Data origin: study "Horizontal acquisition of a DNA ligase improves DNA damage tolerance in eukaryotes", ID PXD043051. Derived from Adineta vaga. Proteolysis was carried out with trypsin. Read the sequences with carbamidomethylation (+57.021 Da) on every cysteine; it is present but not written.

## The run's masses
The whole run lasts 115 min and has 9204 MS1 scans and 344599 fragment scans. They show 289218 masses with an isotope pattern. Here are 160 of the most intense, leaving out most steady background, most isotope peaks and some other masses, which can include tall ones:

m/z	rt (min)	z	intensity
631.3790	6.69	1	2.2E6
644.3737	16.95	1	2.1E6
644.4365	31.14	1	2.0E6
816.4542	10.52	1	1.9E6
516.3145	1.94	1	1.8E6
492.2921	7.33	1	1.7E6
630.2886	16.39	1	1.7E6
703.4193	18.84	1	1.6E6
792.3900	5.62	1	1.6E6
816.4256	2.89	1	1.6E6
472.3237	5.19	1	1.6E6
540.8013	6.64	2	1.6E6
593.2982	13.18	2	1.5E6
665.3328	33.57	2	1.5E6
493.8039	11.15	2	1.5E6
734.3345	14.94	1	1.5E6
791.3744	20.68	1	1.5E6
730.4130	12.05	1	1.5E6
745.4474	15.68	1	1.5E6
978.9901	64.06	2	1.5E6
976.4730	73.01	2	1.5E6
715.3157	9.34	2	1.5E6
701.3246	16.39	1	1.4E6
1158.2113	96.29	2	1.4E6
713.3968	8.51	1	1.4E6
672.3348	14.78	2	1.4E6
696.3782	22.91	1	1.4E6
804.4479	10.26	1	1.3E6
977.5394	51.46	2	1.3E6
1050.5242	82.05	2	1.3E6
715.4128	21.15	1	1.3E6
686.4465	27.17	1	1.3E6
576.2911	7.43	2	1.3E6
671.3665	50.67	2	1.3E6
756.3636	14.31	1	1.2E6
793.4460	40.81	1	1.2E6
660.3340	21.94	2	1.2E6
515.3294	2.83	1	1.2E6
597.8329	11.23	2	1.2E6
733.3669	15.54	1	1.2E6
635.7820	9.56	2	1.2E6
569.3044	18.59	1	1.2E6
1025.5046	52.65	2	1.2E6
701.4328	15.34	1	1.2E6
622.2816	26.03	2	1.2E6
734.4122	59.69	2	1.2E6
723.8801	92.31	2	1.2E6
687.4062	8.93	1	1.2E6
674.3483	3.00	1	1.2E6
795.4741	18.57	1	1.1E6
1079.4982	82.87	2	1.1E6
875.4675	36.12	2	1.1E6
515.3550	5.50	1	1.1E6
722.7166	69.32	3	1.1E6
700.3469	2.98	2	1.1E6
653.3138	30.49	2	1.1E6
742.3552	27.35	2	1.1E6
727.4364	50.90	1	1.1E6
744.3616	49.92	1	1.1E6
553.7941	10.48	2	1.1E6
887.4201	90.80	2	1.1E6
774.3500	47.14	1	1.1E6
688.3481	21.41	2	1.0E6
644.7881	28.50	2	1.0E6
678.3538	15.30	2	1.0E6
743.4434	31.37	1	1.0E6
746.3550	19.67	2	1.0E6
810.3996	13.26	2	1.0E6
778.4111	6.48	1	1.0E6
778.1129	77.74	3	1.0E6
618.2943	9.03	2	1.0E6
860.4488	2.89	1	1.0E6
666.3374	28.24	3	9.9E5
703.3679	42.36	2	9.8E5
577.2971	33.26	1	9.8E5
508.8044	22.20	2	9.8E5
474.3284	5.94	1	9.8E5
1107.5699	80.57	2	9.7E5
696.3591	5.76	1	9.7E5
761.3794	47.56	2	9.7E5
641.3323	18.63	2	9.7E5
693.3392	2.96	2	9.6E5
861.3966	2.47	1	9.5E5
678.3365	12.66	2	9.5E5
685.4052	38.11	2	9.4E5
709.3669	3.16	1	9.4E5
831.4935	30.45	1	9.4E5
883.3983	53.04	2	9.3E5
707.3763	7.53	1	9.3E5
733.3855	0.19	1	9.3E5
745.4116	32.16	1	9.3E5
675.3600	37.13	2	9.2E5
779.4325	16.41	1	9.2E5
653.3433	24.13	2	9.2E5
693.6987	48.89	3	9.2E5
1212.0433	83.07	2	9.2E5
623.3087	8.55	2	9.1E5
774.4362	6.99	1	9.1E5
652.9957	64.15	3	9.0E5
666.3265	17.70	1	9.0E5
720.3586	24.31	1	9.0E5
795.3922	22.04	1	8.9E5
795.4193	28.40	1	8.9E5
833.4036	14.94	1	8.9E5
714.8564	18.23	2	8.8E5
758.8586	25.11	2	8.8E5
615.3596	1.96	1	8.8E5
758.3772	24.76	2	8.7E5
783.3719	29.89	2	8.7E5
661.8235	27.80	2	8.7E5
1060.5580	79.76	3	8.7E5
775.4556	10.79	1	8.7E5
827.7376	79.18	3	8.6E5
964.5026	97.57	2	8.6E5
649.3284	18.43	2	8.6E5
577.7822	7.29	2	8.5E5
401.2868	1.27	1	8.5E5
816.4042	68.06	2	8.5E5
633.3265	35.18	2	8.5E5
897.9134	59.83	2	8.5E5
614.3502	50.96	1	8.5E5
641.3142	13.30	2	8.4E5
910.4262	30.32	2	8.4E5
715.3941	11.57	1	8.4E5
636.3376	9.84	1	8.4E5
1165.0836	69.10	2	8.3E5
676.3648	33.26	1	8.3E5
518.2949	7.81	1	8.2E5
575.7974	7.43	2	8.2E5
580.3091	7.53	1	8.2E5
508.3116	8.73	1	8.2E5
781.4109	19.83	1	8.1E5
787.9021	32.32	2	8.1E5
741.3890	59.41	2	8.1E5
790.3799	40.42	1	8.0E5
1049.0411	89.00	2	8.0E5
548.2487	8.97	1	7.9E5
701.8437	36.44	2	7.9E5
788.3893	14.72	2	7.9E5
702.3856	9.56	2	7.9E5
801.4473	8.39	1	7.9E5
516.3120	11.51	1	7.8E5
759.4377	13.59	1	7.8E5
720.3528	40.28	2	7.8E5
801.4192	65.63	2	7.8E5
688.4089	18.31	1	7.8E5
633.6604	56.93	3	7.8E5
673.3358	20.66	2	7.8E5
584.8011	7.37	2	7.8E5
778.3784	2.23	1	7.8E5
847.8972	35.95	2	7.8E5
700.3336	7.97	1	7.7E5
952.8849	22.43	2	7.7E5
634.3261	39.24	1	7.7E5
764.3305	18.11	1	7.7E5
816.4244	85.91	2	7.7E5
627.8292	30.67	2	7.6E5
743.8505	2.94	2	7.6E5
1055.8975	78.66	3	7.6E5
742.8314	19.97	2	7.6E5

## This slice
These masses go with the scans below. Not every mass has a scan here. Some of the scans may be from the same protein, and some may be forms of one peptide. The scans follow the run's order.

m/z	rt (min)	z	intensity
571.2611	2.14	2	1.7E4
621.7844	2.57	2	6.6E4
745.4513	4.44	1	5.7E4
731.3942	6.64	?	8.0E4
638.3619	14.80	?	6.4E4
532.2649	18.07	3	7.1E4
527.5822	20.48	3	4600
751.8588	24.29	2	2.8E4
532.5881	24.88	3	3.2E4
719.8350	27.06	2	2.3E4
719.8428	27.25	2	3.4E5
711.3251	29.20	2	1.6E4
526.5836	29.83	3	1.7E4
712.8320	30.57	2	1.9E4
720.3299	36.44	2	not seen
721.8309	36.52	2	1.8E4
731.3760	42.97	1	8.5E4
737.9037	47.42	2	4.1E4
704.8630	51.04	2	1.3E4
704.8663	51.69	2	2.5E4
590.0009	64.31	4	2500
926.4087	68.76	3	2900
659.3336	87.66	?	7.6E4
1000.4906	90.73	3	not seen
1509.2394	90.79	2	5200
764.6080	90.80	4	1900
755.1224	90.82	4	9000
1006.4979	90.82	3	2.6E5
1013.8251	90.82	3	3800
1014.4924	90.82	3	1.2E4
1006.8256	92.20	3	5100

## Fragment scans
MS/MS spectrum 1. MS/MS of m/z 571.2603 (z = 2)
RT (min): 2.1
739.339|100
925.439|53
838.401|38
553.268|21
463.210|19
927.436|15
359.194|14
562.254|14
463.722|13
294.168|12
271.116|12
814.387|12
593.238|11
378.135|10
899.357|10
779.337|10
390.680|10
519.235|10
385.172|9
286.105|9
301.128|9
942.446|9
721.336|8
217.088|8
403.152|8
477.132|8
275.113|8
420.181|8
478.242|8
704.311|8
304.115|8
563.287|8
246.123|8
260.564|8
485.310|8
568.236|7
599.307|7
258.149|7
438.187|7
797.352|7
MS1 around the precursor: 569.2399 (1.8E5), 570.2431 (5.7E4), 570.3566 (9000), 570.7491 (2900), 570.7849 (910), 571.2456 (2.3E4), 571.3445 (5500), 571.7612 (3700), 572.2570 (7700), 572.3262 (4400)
Ion assignments: 359.194: y3 +PDK, 553.268: y5 +GH, 739.339: y7 +GE, 838.401: y8 +V, 925.439: y9 +S, 304.115: b3 +SES, 478.242: y4-H2O, 519.235: y10-NH3(2+), 286.105: b3-H2O, 385.172: b4-H2O, 562.254: prec-H2O(2+)
ID: SESVGEGHPDK, 99%

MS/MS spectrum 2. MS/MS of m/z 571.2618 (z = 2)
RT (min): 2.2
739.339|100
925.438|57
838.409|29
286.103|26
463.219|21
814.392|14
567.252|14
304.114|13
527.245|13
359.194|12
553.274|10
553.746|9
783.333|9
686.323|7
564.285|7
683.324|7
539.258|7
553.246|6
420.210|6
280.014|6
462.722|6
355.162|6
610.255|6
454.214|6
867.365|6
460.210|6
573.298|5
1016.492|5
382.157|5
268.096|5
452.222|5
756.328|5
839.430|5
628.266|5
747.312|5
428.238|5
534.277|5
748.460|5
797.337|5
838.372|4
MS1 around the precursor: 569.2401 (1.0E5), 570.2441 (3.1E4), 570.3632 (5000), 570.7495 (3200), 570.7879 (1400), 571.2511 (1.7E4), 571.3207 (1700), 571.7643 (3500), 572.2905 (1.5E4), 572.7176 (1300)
The same precursor as scan 1 and at about the same time. The peaks in common include scan 1's b3, y3, y5, y7, y8 and y9.
Ion assignments: 359.194: y3 +PDK, 553.274: y5 +GH, 739.339: y7 +GE, 838.409: y8 +V, 925.438: y9 +S, 463.219: y9(2+), 304.114: b3 +SES, 460.210: b5 +VG, 783.333: b8 +EGH, 454.214: y9-H2O(2+), 286.103: b3-H2O, 628.266: b7-H2O
ID: SESVGEGHPDK, 99%

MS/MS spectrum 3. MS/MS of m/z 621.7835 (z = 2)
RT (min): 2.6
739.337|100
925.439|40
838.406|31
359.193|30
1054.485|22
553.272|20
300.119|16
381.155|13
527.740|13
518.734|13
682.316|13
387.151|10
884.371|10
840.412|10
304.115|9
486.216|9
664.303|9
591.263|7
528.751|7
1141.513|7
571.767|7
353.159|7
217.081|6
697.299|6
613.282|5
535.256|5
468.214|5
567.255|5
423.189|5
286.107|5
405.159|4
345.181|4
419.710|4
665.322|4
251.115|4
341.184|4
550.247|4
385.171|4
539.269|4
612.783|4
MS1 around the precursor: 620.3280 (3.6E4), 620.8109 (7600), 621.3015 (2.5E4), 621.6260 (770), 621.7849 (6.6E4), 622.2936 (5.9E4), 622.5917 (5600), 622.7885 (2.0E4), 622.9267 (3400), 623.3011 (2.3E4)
Against scan 2, this peptide measures about 101.04 Da heavier. Shared peaks include that scan's y3, y5, y7, y8 and y9. Moved by the same mass: scan 2's b3 to 405.159 (b4 here), b8 to 884.371 (b9 here).
Ion assignments: 359.193: y3 +PDK, 553.272: y5 +GH, 682.316: y6 +E, 739.337: y7 +G, 838.406: y8 +V, 419.710: y8(2+), 925.439: y9 +S, 1054.485: y10 +E, 527.740: y10(2+), 1141.513: y11 +S, 405.159: b4, 884.371: b9, 341.184: y3-H2O, 664.303: y6-H2O, 518.734: y10-H2O(2+), 300.119: b3-H2O, 387.151: b4-H2O, 486.216: b5-H2O, 612.783: prec-H2O(2+), 217.081: int(SE), 304.115: int(SES), 381.155: int(GEGH), 613.282: prec-H2O(2+) 13C
ID: TSESVGEGHPDK, 99%

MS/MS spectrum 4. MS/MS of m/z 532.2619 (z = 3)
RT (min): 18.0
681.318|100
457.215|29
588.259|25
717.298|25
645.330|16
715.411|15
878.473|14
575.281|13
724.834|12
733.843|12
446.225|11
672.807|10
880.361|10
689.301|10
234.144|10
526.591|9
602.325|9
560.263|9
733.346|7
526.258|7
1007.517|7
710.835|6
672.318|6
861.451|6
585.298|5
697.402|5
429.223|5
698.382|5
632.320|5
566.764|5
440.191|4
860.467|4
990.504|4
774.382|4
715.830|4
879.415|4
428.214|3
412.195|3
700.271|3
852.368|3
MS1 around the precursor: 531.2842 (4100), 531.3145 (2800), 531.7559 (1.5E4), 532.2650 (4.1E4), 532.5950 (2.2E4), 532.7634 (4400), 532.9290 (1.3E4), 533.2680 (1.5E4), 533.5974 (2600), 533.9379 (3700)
Ion assignments: 234.144: y2 +SK, 446.225: y4 +PD, 602.325: y5 +R, 715.411: y6 +L, 878.473: y7 +Y, 1007.517: y8 +E, 457.215: b4, 588.259: b5 +M, 717.298: b6 +E, 880.361: b7 +Y, 575.281: b9(2+) +LR, 681.318: b11(2+) +PD, 724.834: b12(2+) +S, 428.214: y4-H2O, 585.298: y5-NH3, 697.402: y6-H2O, 698.382: y6-NH3, 860.467: y7-H2O, 861.451: y7-NH3, 710.835: y12-H2O(2+), 440.191: b4-NH3, 700.271: b6-NH3, 566.764: b9-NH3(2+), 672.318: b11-H2O(2+), 672.807: b11-NH3(2+), 715.830: b12-H2O(2+), 429.223: a4, 560.263: a5, 689.301: a6, 852.368: a7, 526.258: prec-H2O(3+), 526.591: prec-H2O(3+) 13C
ID: RNGEMEYLRPDSK, 99%

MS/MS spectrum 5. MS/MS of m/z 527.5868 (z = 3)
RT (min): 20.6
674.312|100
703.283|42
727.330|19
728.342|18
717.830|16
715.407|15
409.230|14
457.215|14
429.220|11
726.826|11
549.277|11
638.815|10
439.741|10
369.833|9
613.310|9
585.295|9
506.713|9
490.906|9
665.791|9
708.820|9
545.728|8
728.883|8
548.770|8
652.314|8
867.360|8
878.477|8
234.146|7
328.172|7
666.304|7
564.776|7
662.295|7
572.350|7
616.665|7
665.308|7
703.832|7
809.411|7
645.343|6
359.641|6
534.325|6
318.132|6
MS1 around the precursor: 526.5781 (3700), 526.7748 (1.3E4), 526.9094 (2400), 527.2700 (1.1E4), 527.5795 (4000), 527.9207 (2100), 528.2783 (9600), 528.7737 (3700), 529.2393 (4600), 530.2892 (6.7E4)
Ion assignments: 234.146: y2 +SK, 715.407: y6, 878.477: y7 +Y, 439.741: y7(2+), 328.172: b3 +RNG, 457.215: b4 +E, 703.283: b6 +MD, 674.312: b11(2+), 717.830: b12(2+) +S, 585.295: y5-NH3, 703.832: y12-H2O(2+), 665.308: b11-H2O(2+), 665.791: b11-NH3(2+), 708.820: b12-H2O(2+), 429.220: a4
ID: RNGEMDYLRPDSK, 99%

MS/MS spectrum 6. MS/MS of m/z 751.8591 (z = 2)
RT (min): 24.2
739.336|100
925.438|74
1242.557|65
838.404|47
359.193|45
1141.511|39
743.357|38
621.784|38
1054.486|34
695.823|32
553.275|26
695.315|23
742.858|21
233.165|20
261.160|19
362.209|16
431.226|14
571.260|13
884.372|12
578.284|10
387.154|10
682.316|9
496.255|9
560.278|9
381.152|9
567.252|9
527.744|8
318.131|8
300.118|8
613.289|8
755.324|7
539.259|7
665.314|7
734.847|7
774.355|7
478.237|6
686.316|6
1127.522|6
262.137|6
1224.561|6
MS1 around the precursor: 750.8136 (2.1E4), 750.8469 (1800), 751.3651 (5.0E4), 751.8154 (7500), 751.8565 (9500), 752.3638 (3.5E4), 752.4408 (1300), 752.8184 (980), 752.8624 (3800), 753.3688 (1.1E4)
Compared with scan 3, this peptide measures about 260.15 Da heavier. The peaks in common include that scan's y5, y6, y7, y8, y9, y10, y10(2+) and y11. Moved by the same mass: that scan's b4 to 665.314 (b6 here).
Ion assignments: 262.137: y2 +DK, 359.193: y3 +P, 496.255: y4 +H, 553.275: y5 +G, 682.316: y6 +E, 739.336: y7 +G, 838.404: y8 +V, 925.438: y9 +S, 1054.486: y10 +E, 527.744: y10(2+), 1141.511: y11 +S, 571.260: y11(2+), 1242.557: y12 +T, 621.784: y12(2+), 695.315: y13(2+) +F, 261.160: b2 +LF, 362.209: b3 +T, 578.284: b5 +SE, 665.314: b6 +S, 478.237: y4-H2O, 1224.561: y12-H2O, 686.316: y13-H2O(2+), 431.226: b4-H2O, 560.278: b5-H2O, 233.165: a2, 742.858: prec-H2O(2+), 743.357: prec-NH3(2+), 300.118: int(TSE-H2O), 318.131: int(TSE), 381.152: int(GEGH), 695.823: y13(2+) 13C
ID: LFTSESVGEGHPDK, 99%

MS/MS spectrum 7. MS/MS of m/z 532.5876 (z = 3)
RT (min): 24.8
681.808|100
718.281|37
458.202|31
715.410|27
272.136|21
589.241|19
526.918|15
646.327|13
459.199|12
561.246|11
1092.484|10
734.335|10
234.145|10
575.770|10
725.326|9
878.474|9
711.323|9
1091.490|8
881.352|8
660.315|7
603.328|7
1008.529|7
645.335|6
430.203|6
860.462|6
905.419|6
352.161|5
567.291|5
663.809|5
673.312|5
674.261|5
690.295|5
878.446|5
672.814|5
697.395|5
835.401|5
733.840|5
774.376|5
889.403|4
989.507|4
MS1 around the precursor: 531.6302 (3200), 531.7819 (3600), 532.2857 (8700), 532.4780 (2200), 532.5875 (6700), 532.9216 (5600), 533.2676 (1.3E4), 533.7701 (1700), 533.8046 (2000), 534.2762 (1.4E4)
Relative to scan 4, the neutral mass is about 0.98 Da heavier. Shared peaks include scan 4's y2, y6 and y7. Shifted by that mass, divided by the ion's charge: scan 4's b4 to 458.202, b5 to 589.241, b6 to 718.281, b7 to 881.352, b9(2+) to 575.770.
Ion assignments: 234.145: y2 +SK, 715.410: y6, 878.474: y7 +Y, 272.136: b2 +RN[Deamidated], 458.202: b4 +GE, 589.241: b5 +M, 718.281: b6 +E, 881.352: b7 +Y, 575.770: b9(2+) +LR, 681.808: b11(2+) +PD, 725.326: b12(2+) +S, 697.395: y6-H2O, 860.462: y7-H2O, 989.507: y8-H2O, 711.323: y12-H2O(2+), 672.814: b11-H2O(2+), 430.203: a4, 561.246: a5, 526.918: prec-NH3(3+), 673.312: b11-H2O(2+) 13C
ID: RN[Deamidated]GEMEYLRPDSK, 99%

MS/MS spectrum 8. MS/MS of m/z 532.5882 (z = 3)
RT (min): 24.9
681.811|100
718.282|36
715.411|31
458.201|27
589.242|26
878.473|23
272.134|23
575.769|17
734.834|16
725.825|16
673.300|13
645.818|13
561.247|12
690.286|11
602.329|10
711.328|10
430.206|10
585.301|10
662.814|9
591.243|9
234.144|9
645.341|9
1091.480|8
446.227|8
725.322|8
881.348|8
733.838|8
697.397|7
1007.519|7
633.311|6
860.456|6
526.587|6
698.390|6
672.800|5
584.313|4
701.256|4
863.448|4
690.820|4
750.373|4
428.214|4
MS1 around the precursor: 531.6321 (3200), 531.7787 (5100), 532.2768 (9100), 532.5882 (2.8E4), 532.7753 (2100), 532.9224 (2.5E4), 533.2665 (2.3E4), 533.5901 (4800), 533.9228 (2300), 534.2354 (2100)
Ion assignments: 234.144: y2 +SK, 446.227: y4 +PD, 602.329: y5 +R, 715.411: y6 +L, 878.473: y7 +Y, 718.282: b6, 881.348: b7 +Y, 575.769: b9(2+) +LR, 681.811: b11(2+) +PD, 725.322: b12(2+) +S, 428.214: y4-H2O, 584.313: y5-H2O, 585.301: y5-NH3, 697.397: y6-H2O, 698.390: y6-NH3, 860.456: y7-H2O, 711.328: y12-H2O(2+), 701.256: b6-NH3, 672.800: b11-H2O(2+), 673.300: b11-NH3(2+), 526.587: prec-H2O(3+)
ID: RNGQM[Oxidation]DYLRPDSK, 90%

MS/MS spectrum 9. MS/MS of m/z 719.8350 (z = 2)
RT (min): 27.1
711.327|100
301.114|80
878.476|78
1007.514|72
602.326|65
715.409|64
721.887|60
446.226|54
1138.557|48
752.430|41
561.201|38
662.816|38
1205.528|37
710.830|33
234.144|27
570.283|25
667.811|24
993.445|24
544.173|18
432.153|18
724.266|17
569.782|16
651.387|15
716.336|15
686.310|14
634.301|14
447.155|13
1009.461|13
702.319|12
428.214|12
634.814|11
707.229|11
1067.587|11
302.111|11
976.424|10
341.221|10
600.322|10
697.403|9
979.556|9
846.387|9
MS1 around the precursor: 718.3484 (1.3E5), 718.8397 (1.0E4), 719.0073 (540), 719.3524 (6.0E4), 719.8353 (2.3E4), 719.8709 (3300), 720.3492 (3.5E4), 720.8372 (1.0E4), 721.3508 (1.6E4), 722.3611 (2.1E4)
Relative to scan 4, the neutral mass is about 156.11 Da lighter. Shared peaks include that scan's y2, y4, y5, y6, y7 and y8. Shifted by that mass: scan 4's b4 to 301.114 (b3 here), b5 to 432.153 (b4 here), b6 to 561.201 (b5 here), b7 to 724.266 (b6 here).
Ion assignments: 234.144: y2 +SK, 446.226: y4 +PD, 602.326: y5 +R, 715.409: y6 +L, 878.476: y7 +Y, 1007.514: y8 +E, 1138.557: y9 +M, 569.782: y9(2+), 634.301: y10(2+) +E, 662.816: y11(2+) +G, 301.114: b3 +NGE, 432.153: b4 +M, 561.201: b5 +E, 724.266: b6 +Y, 993.445: b8 +LR, 1205.528: b10 +PD, 428.214: y4-H2O, 697.403: y6-H2O, 544.173: b5-NH3, 707.229: b6-NH3, 976.424: b8-NH3, 710.830: prec-H2O(2+), 711.327: prec-NH3(2+), 447.155: int(GEME)
ID: NGEMEYLRPDSK, 99%

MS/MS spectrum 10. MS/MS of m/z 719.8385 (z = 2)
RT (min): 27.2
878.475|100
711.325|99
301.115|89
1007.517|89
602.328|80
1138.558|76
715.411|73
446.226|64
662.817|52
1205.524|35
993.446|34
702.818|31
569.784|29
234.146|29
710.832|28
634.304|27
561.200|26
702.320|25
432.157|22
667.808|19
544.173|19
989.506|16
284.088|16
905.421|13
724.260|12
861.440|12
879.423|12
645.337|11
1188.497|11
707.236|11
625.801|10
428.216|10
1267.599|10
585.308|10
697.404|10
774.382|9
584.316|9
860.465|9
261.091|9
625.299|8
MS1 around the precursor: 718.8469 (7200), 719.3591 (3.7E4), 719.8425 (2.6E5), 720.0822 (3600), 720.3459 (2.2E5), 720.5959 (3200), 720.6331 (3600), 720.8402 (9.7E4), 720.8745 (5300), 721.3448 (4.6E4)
Same precursor as scan 9 and at about the same time. Shared peaks include that scan's y5, y6, y7, y8, y9, y9(2+), y10(2+) and y11(2+).
Ion assignments: 234.146: y2 +SK, 446.226: y4 +PD, 602.328: y5 +R, 715.411: y6 +L, 878.475: y7 +Y, 1007.517: y8 +E, 1138.558: y9 +M, 569.784: y9(2+), 1267.599: y10 +E, 634.304: y10(2+), 662.817: y11(2+) +G, 301.115: b3 +NGE, 432.157: b4 +M, 561.200: b5 +E, 724.260: b6 +Y, 993.446: b8 +LR, 1205.524: b10 +PD, 428.216: y4-H2O, 584.316: y5-H2O, 697.404: y6-H2O, 860.465: y7-H2O, 861.440: y7-NH3, 989.506: y8-H2O, 625.299: y10-H2O(2+), 284.088: b3-NH3, 544.173: b5-NH3, 707.236: b6-NH3, 1188.497: b10-NH3, 710.832: prec-H2O(2+), 711.325: prec-NH3(2+), 261.091: int(EM), 625.801: y10-H2O(2+) 13C
ID: NGEMEYLRPDSK, 99%

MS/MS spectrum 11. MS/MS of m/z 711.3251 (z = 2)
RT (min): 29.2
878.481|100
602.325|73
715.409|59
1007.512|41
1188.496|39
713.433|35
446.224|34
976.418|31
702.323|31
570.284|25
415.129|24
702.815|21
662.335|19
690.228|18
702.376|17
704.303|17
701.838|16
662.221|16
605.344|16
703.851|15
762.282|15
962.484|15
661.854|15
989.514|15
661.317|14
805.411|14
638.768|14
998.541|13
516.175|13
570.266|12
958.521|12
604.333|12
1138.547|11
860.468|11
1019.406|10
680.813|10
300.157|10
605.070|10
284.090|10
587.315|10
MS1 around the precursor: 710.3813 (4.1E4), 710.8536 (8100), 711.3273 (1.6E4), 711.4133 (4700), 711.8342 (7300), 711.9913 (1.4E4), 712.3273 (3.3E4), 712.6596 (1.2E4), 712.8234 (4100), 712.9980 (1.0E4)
Against scan 9, this peptide measures about 17.02 Da lighter. Shared peaks include that scan's y4, y5, y6, y8 and y9. Shifted by that mass: that scan's b3 to 284.090, b4 to 415.129, b8 to 976.418, b10 to 1188.496.
Ion assignments: 446.224: y4, 602.325: y5 +R, 715.409: y6 +L, 1007.512: y8 +EY, 1138.547: y9 +M, 284.090: b3 +N[Ammonia-loss]GE, 415.129: b4 +M, 976.418: b8, 1188.496: b10 +PD, 860.468: y7-H2O, 702.323: prec-H2O(2+), 702.815: prec-NH3(2+)
ID: N[Ammonia-loss]GEMEYLRPDSK, 70%; alternatively anything else, 30%

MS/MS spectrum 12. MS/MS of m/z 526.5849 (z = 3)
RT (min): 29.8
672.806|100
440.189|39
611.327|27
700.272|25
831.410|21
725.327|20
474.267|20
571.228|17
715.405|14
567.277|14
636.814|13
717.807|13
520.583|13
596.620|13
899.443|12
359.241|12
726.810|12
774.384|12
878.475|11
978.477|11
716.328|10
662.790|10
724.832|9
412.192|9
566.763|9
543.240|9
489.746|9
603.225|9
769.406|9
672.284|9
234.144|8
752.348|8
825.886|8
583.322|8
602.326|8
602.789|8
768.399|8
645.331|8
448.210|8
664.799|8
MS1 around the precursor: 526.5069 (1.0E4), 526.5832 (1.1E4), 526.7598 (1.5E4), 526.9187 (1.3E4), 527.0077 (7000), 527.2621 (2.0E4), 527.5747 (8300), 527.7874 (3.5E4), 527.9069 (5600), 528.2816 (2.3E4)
Against scan 4, the neutral mass is about 17.03 Da lighter. The peaks in common include that scan's y2, y5, y6 and y7. Shifted by that mass, divided by the ion's charge: scan 4's b4 to 440.189, b5 to 571.228, b6 to 700.272, b9(2+) to 566.763, b11(2+) to 672.806.
Ion assignments: 234.144: y2 +SK, 602.326: y5 +RPD, 715.405: y6 +L, 878.475: y7 +Y, 440.189: b4, 571.228: b5 +M, 700.272: b6 +E, 566.763: b9(2+) +YLR, 672.806: b11(2+) +PD, 716.328: b12(2+) +S, 412.192: a4, 520.583: prec-H2O(3+)
ID: RN[Ammonia-loss]GEMEYLRPDSK, 70%; alternatively anything else, 30%

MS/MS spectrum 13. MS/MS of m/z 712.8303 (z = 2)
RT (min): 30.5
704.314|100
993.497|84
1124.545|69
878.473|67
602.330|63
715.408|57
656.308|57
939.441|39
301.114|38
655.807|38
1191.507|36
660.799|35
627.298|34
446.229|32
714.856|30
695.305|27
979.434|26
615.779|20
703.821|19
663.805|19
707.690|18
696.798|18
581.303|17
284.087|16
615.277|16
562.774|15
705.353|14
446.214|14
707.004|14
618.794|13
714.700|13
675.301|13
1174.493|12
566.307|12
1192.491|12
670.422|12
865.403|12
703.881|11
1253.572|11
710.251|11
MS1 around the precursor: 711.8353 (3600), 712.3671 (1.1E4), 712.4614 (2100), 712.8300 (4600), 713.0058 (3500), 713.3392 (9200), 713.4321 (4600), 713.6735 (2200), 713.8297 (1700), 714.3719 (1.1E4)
Relative to scan 5, the neutral mass is about 156.09 Da lighter. Recurring here: that scan's y6 and y7. Moved by the same mass: that scan's b4 to 301.114 (b3 here).
Ion assignments: 446.229: y4, 602.330: y5 +R, 715.408: y6 +L, 878.473: y7 +Y, 993.497: y8 +D, 1124.545: y9 +M, 562.774: y9(2+), 1253.572: y10 +E, 627.298: y10(2+), 655.807: y11(2+) +G, 301.114: b3 +NGE, 710.251: b6 +MDY, 979.434: b8 +LR, 1191.507: b10 +PD, 284.087: b3-NH3, 1174.493: b10-NH3, 703.821: prec-H2O(2+), 704.314: prec-NH3(2+), 656.308: y11(2+) 13C
ID: NGEMDYLRPDSK, 99%

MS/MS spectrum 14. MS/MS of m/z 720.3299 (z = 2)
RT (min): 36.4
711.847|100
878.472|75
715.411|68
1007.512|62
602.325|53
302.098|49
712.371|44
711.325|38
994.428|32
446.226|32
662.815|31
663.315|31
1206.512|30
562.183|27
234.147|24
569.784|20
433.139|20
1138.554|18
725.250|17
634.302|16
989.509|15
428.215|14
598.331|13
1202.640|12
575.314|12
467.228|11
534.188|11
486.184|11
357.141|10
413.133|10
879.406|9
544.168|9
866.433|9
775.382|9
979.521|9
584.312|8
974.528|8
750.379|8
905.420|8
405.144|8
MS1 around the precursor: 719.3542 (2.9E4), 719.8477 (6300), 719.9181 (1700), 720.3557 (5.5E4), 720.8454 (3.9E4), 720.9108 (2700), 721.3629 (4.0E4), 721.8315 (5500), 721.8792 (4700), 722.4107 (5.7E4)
Relative to scan 8, this peptide measures about 156.10 Da lighter. Shared peaks include scan 8's y2, y4, y5, y6 and y7. Moved by the same mass: that scan's b6 to 562.183 (b5 here), b7 to 725.250 (b6 here).
Ion assignments: 234.147: y2 +SK, 446.226: y4 +PD, 602.325: y5 +R, 715.411: y6 +L, 878.472: y7 +Y, 663.315: y11(2+), 562.183: b5, 725.250: b6 +Y, 994.428: b8 +LR, 1206.512: b10 +PD, 428.215: y4-H2O, 584.312: y5-H2O, 711.325: prec-H2O(2+)
ID: NGQM[Oxidation]DYLRPDSK, 99%
Likely interfering peptide: HTLDGAASLLNSNK (2+), giving 467.228: b4, 575.314: y5, 866.433: b9, 974.528: y10, 979.521: b10, 1202.640: y12

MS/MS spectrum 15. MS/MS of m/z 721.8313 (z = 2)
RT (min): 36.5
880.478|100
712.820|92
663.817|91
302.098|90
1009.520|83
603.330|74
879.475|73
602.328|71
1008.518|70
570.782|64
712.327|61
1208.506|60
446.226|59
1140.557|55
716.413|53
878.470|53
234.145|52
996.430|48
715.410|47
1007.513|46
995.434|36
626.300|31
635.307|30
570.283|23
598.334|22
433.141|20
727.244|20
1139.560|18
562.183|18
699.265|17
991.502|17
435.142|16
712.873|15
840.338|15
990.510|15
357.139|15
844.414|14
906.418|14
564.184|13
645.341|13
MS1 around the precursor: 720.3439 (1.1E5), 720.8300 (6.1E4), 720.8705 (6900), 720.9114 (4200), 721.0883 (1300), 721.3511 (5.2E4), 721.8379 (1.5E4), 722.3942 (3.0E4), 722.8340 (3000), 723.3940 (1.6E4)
Ion assignments: 234.145: y2 +SK, 446.226: y4 +PD, 602.328: y5 +R, 715.410: y6 +L, 878.470: y7 +Y, 1140.557: y9 +M[Oxidation]D, 570.782: y9(2+), 995.434: b8, 603.330: y5 13C, 716.413: y6 13C, 879.475: y7 13C, 880.478: y7 13C2, 996.430: b8 13C
ID: NGEM[Oxidation]DYLRPDSK isolated at M+2, 50%; alternatively N[Deamidated]GEM[Oxidation]DYLRPDSK isolated at M+1, 50%
Deamidation and a 13C precursor both add about 1 Da.

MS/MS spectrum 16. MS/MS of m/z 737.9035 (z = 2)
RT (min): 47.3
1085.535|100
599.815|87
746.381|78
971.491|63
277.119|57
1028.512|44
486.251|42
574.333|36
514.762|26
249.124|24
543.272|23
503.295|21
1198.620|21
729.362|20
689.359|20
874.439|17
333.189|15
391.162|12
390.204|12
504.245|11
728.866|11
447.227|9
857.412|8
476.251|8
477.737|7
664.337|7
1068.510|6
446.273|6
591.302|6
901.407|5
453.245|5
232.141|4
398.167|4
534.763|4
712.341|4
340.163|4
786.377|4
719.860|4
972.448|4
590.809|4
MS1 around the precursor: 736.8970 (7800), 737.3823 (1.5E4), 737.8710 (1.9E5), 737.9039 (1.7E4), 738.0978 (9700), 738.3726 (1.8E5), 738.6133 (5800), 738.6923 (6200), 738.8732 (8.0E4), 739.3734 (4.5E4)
Ion assignments: 232.141: y2 +GR, 333.189: y3 +T, 574.333: y6 +AGL, 689.359: y7 +D, 746.381: y8 +G, 874.439: y9 +Q, 1085.535: y12 +GGP, 543.272: y12(2+), 1198.620: y13 +I, 599.815: y13(2+), 446.273: b4, 503.295: b5 +G, 971.491: b10, 486.251: b10(2+), 1028.512: b11 +G, 514.762: b11(2+), 729.362: y8-NH3, 857.412: y9-NH3, 1068.510: y12-NH3, 534.763: y12-NH3(2+), 590.809: y13-H2O(2+), 591.302: y13-NH3(2+), 477.737: b10-NH3(2+), 340.163: int(GGPQ), 398.167: int(PQGD)
ID: FKIGGPQGDAGLTGR isolated at M+1, 99%

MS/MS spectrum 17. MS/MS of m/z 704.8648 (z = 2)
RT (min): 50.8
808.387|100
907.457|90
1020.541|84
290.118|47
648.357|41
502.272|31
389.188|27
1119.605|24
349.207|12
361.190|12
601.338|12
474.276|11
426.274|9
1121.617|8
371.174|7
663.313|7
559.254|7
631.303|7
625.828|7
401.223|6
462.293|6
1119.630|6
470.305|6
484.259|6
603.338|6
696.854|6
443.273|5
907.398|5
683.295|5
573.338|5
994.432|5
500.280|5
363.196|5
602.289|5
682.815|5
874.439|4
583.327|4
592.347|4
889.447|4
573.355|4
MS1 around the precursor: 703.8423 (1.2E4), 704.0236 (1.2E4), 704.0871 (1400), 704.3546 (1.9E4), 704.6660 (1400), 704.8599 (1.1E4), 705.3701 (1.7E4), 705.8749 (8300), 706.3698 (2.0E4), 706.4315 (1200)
Ion assignments: 349.207: y3 +TTK, 462.293: y4 +I, 648.357: y6 +GE, 808.387: y7 +C, 907.457: y8 +V, 1020.541: y9 +L, 1119.605: y10 +V, 625.828: y11(2+) +M, 290.118: b3 +TGM, 389.188: b4 +V, 502.272: b5 +L, 601.338: b6 +V, 889.447: y8-H2O, 371.174: b4-H2O, 484.259: b5-H2O, 583.327: b6-H2O, 361.190: a4, 474.276: a5, 401.223: int(GMVL), 443.273: int(MVLV)
ID: TGMVLVCGEITTK, 99%

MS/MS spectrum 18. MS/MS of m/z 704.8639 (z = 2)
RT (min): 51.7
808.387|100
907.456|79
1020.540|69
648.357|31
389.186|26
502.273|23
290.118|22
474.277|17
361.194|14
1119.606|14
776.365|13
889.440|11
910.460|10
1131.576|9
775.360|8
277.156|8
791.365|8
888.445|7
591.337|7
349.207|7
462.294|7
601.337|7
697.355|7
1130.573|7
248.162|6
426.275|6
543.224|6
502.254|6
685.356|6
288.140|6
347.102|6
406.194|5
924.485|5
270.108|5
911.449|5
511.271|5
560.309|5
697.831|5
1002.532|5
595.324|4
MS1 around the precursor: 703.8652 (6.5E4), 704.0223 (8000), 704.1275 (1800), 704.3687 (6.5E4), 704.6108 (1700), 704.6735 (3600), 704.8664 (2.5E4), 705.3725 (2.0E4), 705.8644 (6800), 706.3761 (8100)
The same precursor as scan 17. Recurring here: scan 17's b6, y3, y4, y6, y7, y8, y9 and y10.
Ion assignments: 248.162: y2 +TK, 349.207: y3 +T, 462.294: y4 +I, 591.337: y5 +E, 648.357: y6 +G, 808.387: y7 +C, 907.456: y8 +V, 1020.540: y9 +L, 1119.606: y10 +V, 560.309: y10(2+), 290.118: b3 +TGM, 389.186: b4 +V, 502.273: b5 +L, 601.337: b6 +V, 791.365: y7-NH3, 889.440: y8-H2O, 1002.532: y9-H2O, 361.194: a4, 474.277: a5, 288.140: int(GMV), 347.102: int(CGE)
ID: TGMVLVCGEITTK, 99%

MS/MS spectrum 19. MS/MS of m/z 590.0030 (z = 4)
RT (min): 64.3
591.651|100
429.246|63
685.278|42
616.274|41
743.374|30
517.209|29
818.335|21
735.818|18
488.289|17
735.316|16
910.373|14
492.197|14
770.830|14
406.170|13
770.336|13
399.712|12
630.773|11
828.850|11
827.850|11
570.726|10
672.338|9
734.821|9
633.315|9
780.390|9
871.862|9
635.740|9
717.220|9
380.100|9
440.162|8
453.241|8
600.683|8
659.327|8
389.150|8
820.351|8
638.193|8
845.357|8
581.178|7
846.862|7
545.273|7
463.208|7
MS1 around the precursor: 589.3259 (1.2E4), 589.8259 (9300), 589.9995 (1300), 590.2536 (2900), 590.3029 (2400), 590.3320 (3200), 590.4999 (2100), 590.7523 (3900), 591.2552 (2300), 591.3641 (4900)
Ion assignments: 429.246: y4, 672.338: y6 +QD, 685.278: y12(2+), 734.821: y13(2+) +V, 770.336: y14(2+) +A, 827.850: y15(2+) +D, 389.150: b3 +ICD, 517.209: b4 +Q, 616.274: b5 +V, 818.335: b7 +SD, 735.316: y13(2+) 13C, 735.818: y13(2+) 13C2
ID: ICDQVSDAVLDACLSQDPNAK, carrying a calcium ion in place of two protons (+37.947 Da) at an undetermined site, 40%; alternatively anything else, 60%

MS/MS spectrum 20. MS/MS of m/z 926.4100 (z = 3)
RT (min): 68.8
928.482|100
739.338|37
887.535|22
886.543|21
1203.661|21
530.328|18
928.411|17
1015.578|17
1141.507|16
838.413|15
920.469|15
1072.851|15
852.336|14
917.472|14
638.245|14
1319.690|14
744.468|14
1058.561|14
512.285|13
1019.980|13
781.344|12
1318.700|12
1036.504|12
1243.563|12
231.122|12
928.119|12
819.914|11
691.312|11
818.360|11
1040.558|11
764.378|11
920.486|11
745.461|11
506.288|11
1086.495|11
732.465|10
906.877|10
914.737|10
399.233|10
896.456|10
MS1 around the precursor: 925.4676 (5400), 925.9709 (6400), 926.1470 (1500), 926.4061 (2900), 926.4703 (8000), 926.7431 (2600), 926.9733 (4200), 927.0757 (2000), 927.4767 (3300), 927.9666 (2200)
Against scan 6, this peptide measures about 1274.50 Da heavier. The peaks in common include that scan's y7, y8 and y11.
Ion assignments: 739.338: y7, 838.413: y8 +V, 1141.507: y11 +SES, 1036.504: y19(2+), 638.245: b11(2+)
ID: [Acetyl]-MESDNSHGEVFLFTSESVGEGHPDK, 60%; alternatively anything else, 40%

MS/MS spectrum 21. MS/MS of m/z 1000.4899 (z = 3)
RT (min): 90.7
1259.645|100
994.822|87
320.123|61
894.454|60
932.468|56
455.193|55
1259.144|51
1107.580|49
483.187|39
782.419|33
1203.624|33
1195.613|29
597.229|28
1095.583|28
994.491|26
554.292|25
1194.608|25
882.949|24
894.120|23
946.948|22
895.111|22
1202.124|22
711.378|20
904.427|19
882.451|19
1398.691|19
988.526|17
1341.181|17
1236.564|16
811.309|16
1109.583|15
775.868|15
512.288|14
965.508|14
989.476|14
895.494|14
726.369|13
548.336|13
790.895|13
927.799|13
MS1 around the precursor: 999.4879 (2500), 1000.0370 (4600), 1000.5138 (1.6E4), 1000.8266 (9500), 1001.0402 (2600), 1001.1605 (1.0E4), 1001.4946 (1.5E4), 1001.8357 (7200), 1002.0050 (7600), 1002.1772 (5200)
Ion assignments: 512.288: y4, 711.378: y6 +QA, 782.419: y7 +A, 895.494: y8 +I, 1107.580: y10 +PD, 554.292: y10(2+), 1194.608: y11 +S, 882.451: y16(2+), 988.526: y18(2+) +LV, 894.120: y24(3+), 320.123: b3 +GFD, 811.309: b7, 1236.564: b11, 994.491: prec-H2O(3+), 994.822: prec-NH3(3+), 882.949: y16(2+) 13C, 894.454: y24(3+) 13C, 1195.613: y11 13C
ID: GFDFNT[Dehydrated]M[Oxidation]NVLVALEQQSPDIAQAVHEK, 35%; alternatively anything else, 65%

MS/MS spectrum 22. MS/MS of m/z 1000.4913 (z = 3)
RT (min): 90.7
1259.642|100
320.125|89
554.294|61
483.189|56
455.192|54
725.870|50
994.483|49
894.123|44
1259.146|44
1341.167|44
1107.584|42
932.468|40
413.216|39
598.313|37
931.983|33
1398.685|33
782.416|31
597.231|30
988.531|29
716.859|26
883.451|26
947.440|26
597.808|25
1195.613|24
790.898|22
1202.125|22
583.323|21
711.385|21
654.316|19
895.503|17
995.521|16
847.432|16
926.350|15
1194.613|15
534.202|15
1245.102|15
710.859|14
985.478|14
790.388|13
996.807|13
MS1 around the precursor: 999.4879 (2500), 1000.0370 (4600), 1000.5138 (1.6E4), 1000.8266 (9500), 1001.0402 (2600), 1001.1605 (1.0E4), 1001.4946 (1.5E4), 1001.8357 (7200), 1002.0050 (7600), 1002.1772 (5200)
Ion assignments: 413.216: y3 +HEK, 583.323: y5 +AV, 711.385: y6 +Q, 782.416: y7 +A, 895.503: y8 +I, 1107.584: y10 +PD, 554.294: y10(2+), 1194.613: y11 +S, 597.808: y11(2+), 725.870: y13(2+) +QQ, 790.388: y14(2+) +E, 931.983: y17(2+) +VAL, 988.531: y18(2+) +L, 894.123: y24(3+), 932.468: y25(3+) +D, 320.125: b3 +GFD, 716.859: y13-H2O(2+), 994.483: prec-H2O(3+), 598.313: y11(2+) 13C
ID: GFDFNT[Dehydrated]M[Oxidation]NVLVALEQQSPDIAQAVHEK, 35%; alternatively anything else, 65%

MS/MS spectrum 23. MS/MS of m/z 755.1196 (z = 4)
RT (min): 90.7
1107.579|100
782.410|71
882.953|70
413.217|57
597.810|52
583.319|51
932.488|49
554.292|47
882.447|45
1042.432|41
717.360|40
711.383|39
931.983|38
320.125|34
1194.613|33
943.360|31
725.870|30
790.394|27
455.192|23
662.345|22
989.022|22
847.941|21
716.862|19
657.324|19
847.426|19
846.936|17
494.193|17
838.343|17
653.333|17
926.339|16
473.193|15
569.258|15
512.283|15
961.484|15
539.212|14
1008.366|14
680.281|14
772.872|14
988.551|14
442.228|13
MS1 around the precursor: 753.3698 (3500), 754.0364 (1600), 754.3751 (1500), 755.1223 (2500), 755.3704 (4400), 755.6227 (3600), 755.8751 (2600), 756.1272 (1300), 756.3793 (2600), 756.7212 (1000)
Ion assignments: 413.217: y3 +HEK, 512.283: y4 +V, 583.319: y5 +A, 711.383: y6 +Q, 782.410: y7 +A, 1107.579: y10 +PDI, 554.292: y10(2+), 1194.613: y11 +S, 597.810: y11(2+), 725.870: y13(2+) +QQ, 790.394: y14(2+) +E, 846.936: y15(2+) +L, 882.447: y16(2+) +A, 931.983: y17(2+) +V, 320.125: b3 +GFD, 943.360: b8, 1042.432: b9 +V, 653.333: y12-NH3(2+), 716.862: y13-H2O(2+), 717.360: y13-NH3(2+), 926.339: b8-NH3, 442.228: int(ALEQ), 882.953: y16(2+) 13C, 932.488: y17(2+) 13C
ID: GFDFNTM[Oxidation]NVLVALEQQSPDIAQAVHEK, 99%

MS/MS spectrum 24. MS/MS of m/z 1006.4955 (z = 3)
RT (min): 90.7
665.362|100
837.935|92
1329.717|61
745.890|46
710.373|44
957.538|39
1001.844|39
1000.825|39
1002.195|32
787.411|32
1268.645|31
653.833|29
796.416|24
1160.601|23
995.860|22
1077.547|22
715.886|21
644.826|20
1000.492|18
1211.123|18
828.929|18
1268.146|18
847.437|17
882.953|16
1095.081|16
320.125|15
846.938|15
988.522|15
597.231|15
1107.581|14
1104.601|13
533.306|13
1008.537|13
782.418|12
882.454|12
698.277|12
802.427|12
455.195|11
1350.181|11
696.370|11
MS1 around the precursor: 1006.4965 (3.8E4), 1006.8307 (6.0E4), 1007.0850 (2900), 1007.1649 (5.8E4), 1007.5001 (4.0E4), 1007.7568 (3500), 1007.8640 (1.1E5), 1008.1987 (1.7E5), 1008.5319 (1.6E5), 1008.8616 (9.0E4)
Same neutral mass as scan 23, at another charge and at about the same time. Shared peaks include that scan's b3, y7, y10, y15(2+) and y16(2+).
Ion assignments: 782.418: y7, 1107.581: y10 +PDI, 846.938: y15(2+), 882.454: y16(2+) +A, 988.522: y18(2+) +LV, 1095.081: y20(2+) +NV, 320.125: b3 +GFD, 837.935: y15-H2O(2+), 1000.492: prec-H2O(3+), 1000.825: prec-NH3(3+), 847.437: y15(2+) 13C, 882.953: y16(2+) 13C
ID: GFDFNTM[Oxidation]NVLVALEQQSPDIAQAVHEK, 90%

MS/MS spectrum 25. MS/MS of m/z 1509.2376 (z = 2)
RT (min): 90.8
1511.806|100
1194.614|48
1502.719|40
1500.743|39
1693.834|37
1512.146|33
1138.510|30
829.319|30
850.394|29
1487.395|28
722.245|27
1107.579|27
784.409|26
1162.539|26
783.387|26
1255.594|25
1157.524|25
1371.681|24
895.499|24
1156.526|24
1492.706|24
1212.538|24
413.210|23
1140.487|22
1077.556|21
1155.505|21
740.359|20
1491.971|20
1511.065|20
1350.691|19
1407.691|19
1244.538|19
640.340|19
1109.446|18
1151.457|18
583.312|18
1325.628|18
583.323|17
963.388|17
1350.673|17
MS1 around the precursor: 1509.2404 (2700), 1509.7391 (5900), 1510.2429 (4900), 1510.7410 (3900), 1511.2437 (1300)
Same neutral mass as scan 23, at another charge and at about the same time. The peaks in common include scan 23's y3, y5, y10 and y11.
Ion assignments: 413.210: y3 +HEK, 583.323: y5 +AV, 895.499: y8 +IAQ, 1107.579: y10 +PD, 1194.614: y11 +S, 829.319: b7, 1155.505: b10 +NVL, 1325.628: b12 +VA, 1371.681: b25(2+), 1500.743: prec-NH3(2+)
ID: GFDFNTM[Oxidation]NVLVALEQQSPDIAQAVHEK, 90%

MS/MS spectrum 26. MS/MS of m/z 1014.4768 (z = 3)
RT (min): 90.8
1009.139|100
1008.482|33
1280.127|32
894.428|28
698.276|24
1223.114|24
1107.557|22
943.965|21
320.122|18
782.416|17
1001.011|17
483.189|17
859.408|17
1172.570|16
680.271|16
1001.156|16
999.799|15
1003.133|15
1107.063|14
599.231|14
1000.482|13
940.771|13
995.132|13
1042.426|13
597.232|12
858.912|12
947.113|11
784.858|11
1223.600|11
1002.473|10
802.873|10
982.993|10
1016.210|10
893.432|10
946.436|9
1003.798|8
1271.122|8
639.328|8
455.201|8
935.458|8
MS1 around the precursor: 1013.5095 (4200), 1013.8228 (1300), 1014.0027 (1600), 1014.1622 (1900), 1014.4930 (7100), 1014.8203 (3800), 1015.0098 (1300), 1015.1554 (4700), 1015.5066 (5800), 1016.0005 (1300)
Ion assignments: 782.416: y7, 858.912: y15(2+), 894.428: y16(2+) +A, 943.965: y17(2+) +V, 1107.063: y20(2+) +NVL, 320.122: b3 +GFD, 1042.426: b9, 935.458: y17-NH3(2+), 1008.482: prec-H2O(3+), 859.408: y15(2+) 13C, 1107.557: y20(2+) 13C
ID: GFDFNTM[Oxidation]NVLVALEQQSPDIAQAVHEK + an aluminium ion in place of three protons (+23.958 Da) (site open), 40%; alternatively anything else, 60%

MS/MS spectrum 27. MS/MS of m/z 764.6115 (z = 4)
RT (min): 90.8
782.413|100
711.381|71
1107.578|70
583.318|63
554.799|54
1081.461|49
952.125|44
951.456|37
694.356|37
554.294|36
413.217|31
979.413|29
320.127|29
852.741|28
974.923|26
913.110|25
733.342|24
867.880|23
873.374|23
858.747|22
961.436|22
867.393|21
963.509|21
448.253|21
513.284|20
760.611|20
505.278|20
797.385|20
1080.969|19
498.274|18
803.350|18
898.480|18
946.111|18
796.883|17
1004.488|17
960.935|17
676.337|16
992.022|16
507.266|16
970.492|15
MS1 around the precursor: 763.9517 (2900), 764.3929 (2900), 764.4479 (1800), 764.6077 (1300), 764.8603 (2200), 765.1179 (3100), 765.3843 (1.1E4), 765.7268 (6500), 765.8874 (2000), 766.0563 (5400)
Ion assignments: 413.217: y3 +HEK, 583.318: y5 +AV, 711.381: y6 +Q, 782.413: y7 +A, 448.253: y8(2+) +I, 1107.578: y10 +PD, 554.294: y10(2+), 320.127: b3 +GFD, 694.356: y6-NH3
ID: GFDFNTM[Oxidation]NVLVALEQQSPDIAQAVHEK with a calcium ion in place of two protons (+37.947 Da) (unlocalised), 40%; alternatively anything else, 60%

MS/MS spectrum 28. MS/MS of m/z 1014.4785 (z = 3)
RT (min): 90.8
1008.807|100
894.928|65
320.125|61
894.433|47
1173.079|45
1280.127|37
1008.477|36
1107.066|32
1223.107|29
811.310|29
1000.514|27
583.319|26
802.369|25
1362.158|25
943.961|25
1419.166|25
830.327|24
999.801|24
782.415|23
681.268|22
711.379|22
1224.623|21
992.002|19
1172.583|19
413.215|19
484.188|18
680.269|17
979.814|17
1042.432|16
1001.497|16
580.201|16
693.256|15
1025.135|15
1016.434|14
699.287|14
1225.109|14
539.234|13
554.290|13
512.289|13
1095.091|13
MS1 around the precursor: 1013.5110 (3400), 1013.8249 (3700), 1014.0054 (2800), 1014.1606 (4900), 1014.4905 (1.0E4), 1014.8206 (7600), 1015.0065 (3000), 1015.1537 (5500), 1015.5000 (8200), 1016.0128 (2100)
Relative to scan 24, this peptide measures about 23.95 Da heavier. The peaks in common include that scan's b3 and y7. Moved by the same mass, divided by the ion's charge: that scan's y16(2+) to 894.433, y18(2+) to 1000.514, y20(2+) to 1107.066.
Ion assignments: 413.215: y3 +HEK, 512.289: y4 +V, 583.319: y5 +A, 711.379: y6 +Q, 782.415: y7 +A, 554.290: y10(2+) +PDI, 802.369: y14(2+), 894.433: y16(2+) +AL, 943.961: y17(2+) +V, 1000.514: y18(2+) +L, 1107.066: y20(2+) +NV, 1419.166: y25(2+), 320.125: b3 +GFD, 1042.432: b9, 992.002: y18-NH3(2+), 811.310: b7-H2O, 1008.477: prec-H2O(3+), 1008.807: prec-NH3(3+), 894.928: y16(2+) 13C
ID: GFDFNTM[Oxidation]NVLVALEQQSPDIAQAVHEK with an aluminium ion in place of three protons (+23.958 Da) (unlocalised), 90%

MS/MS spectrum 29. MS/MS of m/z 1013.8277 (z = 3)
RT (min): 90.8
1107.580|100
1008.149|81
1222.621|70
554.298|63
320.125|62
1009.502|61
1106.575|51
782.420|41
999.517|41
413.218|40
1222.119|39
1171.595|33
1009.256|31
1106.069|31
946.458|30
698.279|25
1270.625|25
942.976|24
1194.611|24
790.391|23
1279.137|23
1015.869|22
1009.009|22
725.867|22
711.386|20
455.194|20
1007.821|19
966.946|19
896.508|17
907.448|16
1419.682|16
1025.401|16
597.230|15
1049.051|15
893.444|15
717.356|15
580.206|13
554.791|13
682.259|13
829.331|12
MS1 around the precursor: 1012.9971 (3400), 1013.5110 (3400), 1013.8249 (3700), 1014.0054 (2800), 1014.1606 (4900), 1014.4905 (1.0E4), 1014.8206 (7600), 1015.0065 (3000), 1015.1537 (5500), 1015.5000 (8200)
Ion assignments: 413.218: y3 +HEK, 711.386: y6 +QAV, 782.420: y7 +A, 1107.580: y10 +PDI, 554.298: y10(2+), 1194.611: y11 +S, 725.867: y13(2+) +QQ, 893.444: y16(2+) +ALE[Cation:Na], 942.976: y17(2+) +V, 999.517: y18(2+) +L, 1049.051: y19(2+) +V, 1106.069: y20(2+) +N, 907.448: y24(3+), 320.125: b3 +GFD, 829.331: b7, 717.356: y13-NH3(2+), 1025.401: b9-NH3, 1007.821: prec-H2O(3+), 1008.149: prec-NH3(3+), 1106.575: y20(2+) 13C
ID: GFDFNTM[Oxidation]NVLVALEQQSPDIAQAVHEK with a sodium ion in place of a proton (+21.982 Da); the site is not settled, 40%; alternatively anything else, 60%

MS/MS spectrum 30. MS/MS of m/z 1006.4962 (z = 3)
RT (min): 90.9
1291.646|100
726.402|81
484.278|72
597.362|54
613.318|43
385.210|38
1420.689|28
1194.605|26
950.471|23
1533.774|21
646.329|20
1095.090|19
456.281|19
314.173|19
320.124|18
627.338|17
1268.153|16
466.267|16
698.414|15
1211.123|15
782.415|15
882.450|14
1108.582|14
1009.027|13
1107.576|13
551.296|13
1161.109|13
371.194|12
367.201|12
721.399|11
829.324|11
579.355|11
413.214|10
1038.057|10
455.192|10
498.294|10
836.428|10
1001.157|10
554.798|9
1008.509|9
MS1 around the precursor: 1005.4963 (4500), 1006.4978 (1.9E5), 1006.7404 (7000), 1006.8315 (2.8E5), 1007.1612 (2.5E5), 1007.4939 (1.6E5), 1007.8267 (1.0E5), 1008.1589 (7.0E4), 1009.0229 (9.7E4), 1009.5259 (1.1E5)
The same precursor as scan 24 and at about the same time. Shared peaks include that scan's b3, y7, y10, y16(2+) and y20(2+).
Ion assignments: 413.214: y3 +HEK, 782.415: y7, 1107.576: y10 +PDI, 1194.605: y11 +S, 882.450: y16(2+), 1038.057: y19(2+) +VLV, 1095.090: y20(2+) +N, 320.124: b3 +GFD, 829.324: b7, 1420.689: b13-H2O, 1108.582: y10 13C
ID: GFDFNTM[Oxidation]NVLVALEQQSPDIAQAVHEK, 90%

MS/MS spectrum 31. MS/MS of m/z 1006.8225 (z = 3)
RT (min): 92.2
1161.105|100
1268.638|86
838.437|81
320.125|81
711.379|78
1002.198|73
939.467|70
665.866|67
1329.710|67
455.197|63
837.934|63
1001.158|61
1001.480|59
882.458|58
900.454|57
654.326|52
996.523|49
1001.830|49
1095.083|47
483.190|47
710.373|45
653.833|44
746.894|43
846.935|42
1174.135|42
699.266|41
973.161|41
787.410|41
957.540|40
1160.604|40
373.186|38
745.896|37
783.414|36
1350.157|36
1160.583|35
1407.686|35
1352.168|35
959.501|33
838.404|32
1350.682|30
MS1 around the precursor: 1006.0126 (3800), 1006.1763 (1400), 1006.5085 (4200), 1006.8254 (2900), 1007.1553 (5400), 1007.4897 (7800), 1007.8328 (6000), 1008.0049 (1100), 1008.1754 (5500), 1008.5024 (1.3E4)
Relative to scan 30, this peptide measures about 0.98 Da heavier. Shared peaks include that scan's b3, y16(2+) and y20(2+).
Ion assignments: 711.379: y6, 846.935: y15(2+), 882.458: y16(2+) +A, 1095.083: y20(2+), 900.454: y24(3+), 1407.686: y25(2+) +D, 320.125: b3 +GFD, 837.934: y15-H2O(2+), 1001.158: prec-NH3(3+), 838.437: y15-H2O(2+) 13C
ID: GFDFN[Deamidated]TM[Oxidation]NVLVALEQQSPDIAQAVHEK, 50%; alternatively anything else, 50%

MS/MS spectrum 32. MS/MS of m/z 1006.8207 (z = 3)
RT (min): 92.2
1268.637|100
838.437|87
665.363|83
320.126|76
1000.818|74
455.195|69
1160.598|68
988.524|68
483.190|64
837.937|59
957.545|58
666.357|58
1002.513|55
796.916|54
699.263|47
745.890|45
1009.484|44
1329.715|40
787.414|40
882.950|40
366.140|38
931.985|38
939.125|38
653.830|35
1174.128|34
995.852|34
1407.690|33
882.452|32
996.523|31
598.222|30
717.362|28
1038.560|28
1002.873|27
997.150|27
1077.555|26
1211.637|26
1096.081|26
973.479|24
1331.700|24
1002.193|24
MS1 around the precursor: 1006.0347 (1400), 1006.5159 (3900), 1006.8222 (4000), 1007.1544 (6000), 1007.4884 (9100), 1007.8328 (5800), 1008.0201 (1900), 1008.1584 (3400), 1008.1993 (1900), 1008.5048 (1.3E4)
Ion assignments: 882.452: y16(2+), 931.985: y17(2+) +V, 988.524: y18(2+) +L, 1407.690: y25(2+), 320.126: b3 +GFD, 717.362: y13-NH3(2+), 837.937: y15-H2O(2+), 1000.818: prec-H2O(3+), 838.437: y15-H2O(2+) 13C, 882.950: y16(2+) 13C
ID: GFDFN[Deamidated]TM[Oxidation]NVLVALEQQSPDIAQAVHEK, 30%; alternatively GFDFNTM[Oxidation]N[Deamidated]VLVALEQQSPDIAQAVHEK, 25%; alternatively anything else, 45%
The peaks do not settle the modification site.

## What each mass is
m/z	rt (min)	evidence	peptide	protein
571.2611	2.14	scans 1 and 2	SESVGEGHPDK	S-adenosylmethionine synthase (A0A815ZK50)
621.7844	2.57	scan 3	TSESVGEGHPDK	S-adenosylmethionine synthase (A0A815ZK50)
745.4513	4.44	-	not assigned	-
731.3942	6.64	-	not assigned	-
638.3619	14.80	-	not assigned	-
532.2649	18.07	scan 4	RNGEMEYLRPDSK	a variant or close relative of S-adenosylmethionine synthase (A0A815ZK50)
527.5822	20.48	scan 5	RNGEMDYLRPDSK	a variant or close relative of S-adenosylmethionine synthase (A0A815ZK50)
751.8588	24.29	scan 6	LFTSESVGEGHPDK	S-adenosylmethionine synthase (A0A815ZK50)
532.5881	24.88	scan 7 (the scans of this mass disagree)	RN[Deamidated]GEMEYLRPDSK	a variant or close relative of S-adenosylmethionine synthase (A0A815ZK50)
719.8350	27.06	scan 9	NGEMEYLRPDSK	a variant or close relative of S-adenosylmethionine synthase (A0A815ZK50)
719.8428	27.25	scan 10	NGEMEYLRPDSK	a variant or close relative of S-adenosylmethionine synthase (A0A815ZK50)
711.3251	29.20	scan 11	N[Ammonia-loss]GEMEYLRPDSK (uncertain)	a variant or close relative of S-adenosylmethionine synthase (A0A815ZK50), if the peptide is right
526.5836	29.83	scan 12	RN[Ammonia-loss]GEMEYLRPDSK (uncertain)	a variant or close relative of S-adenosylmethionine synthase (A0A815ZK50), if the peptide is right
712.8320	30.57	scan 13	NGEMDYLRPDSK	a variant or close relative of S-adenosylmethionine synthase (A0A815ZK50)
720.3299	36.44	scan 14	NGQM[Oxidation]DYLRPDSK	a variant or close relative of S-adenosylmethionine synthase (A0A815ZK50)
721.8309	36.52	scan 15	NGEM[Oxidation]DYLRPDSK isolated at M+2 (uncertain)	a variant or close relative of S-adenosylmethionine synthase (A0A815ZK50)
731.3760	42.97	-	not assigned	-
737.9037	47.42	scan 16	FKIGGPQGDAGLTGR isolated at M+1	a variant or close relative of S-adenosylmethionine synthase (A0A815ZK50)
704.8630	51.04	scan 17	TGMVLVCGEITTK	S-adenosylmethionine synthase (A0A815ZK50)
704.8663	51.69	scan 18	TGMVLVCGEITTK	S-adenosylmethionine synthase (A0A815ZK50)
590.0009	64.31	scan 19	ICDQVSDAVLDACLSQDPNAK, carrying a calcium ion in place of two protons (+37.947 Da) at an undetermined site (only a guess)	a variant or close relative of S-adenosylmethionine synthase (A0A815ZK50), if the peptide is right
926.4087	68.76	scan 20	[Acetyl]-MESDNSHGEVFLFTSESVGEGHPDK (uncertain)	a variant or close relative of S-adenosylmethionine synthase (A0A815ZK50), if the peptide is right
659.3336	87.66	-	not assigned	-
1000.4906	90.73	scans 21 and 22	GFDFNT[Dehydrated]M[Oxidation]NVLVALEQQSPDIAQAVHEK (only a guess)	a variant or close relative of S-adenosylmethionine synthase (A0A815ZK50), if the peptide is right
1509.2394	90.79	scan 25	GFDFNTM[Oxidation]NVLVALEQQSPDIAQAVHEK	a variant or close relative of S-adenosylmethionine synthase (A0A815ZK50)
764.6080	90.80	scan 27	GFDFNTM[Oxidation]NVLVALEQQSPDIAQAVHEK plus a calcium ion in place of two protons (+37.947 Da), site not determined (only a guess)	a variant or close relative of S-adenosylmethionine synthase (A0A815ZK50), if the peptide is right
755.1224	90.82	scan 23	GFDFNTM[Oxidation]NVLVALEQQSPDIAQAVHEK	a variant or close relative of S-adenosylmethionine synthase (A0A815ZK50)
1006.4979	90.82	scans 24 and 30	GFDFNTM[Oxidation]NVLVALEQQSPDIAQAVHEK	a variant or close relative of S-adenosylmethionine synthase (A0A815ZK50)
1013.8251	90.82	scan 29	GFDFNTM[Oxidation]NVLVALEQQSPDIAQAVHEK with a sodium ion in place of a proton (+21.982 Da) (unlocalised) (only a guess)	a variant or close relative of S-adenosylmethionine synthase (A0A815ZK50), if the peptide is right
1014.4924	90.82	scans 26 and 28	GFDFNTM[Oxidation]NVLVALEQQSPDIAQAVHEK with an aluminium ion in place of three protons (+23.958 Da); the site is not settled	a variant or close relative of S-adenosylmethionine synthase (A0A815ZK50)
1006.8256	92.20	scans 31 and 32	GFDFN[Deamidated]TM[Oxidation]NVLVALEQQSPDIAQAVHEK (uncertain)	a variant or close relative of S-adenosylmethionine synthase (A0A815ZK50), if the peptide is right

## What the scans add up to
- Scans 1, 2, 3, 4, 5, 6, 7, 8, 9, 10, 13, 14, 15, 16, 17, 18, 23, 24, 25, 28 and 30: 12 peptides of S-adenosylmethionine synthase (BJG266_LOCUS49016, A0A815ZK50, Adineta steineri) or of its close relatives. Scans 11, 12, 19, 20, 21, 22, 26, 27, 29, 31 and 32 may belong here too.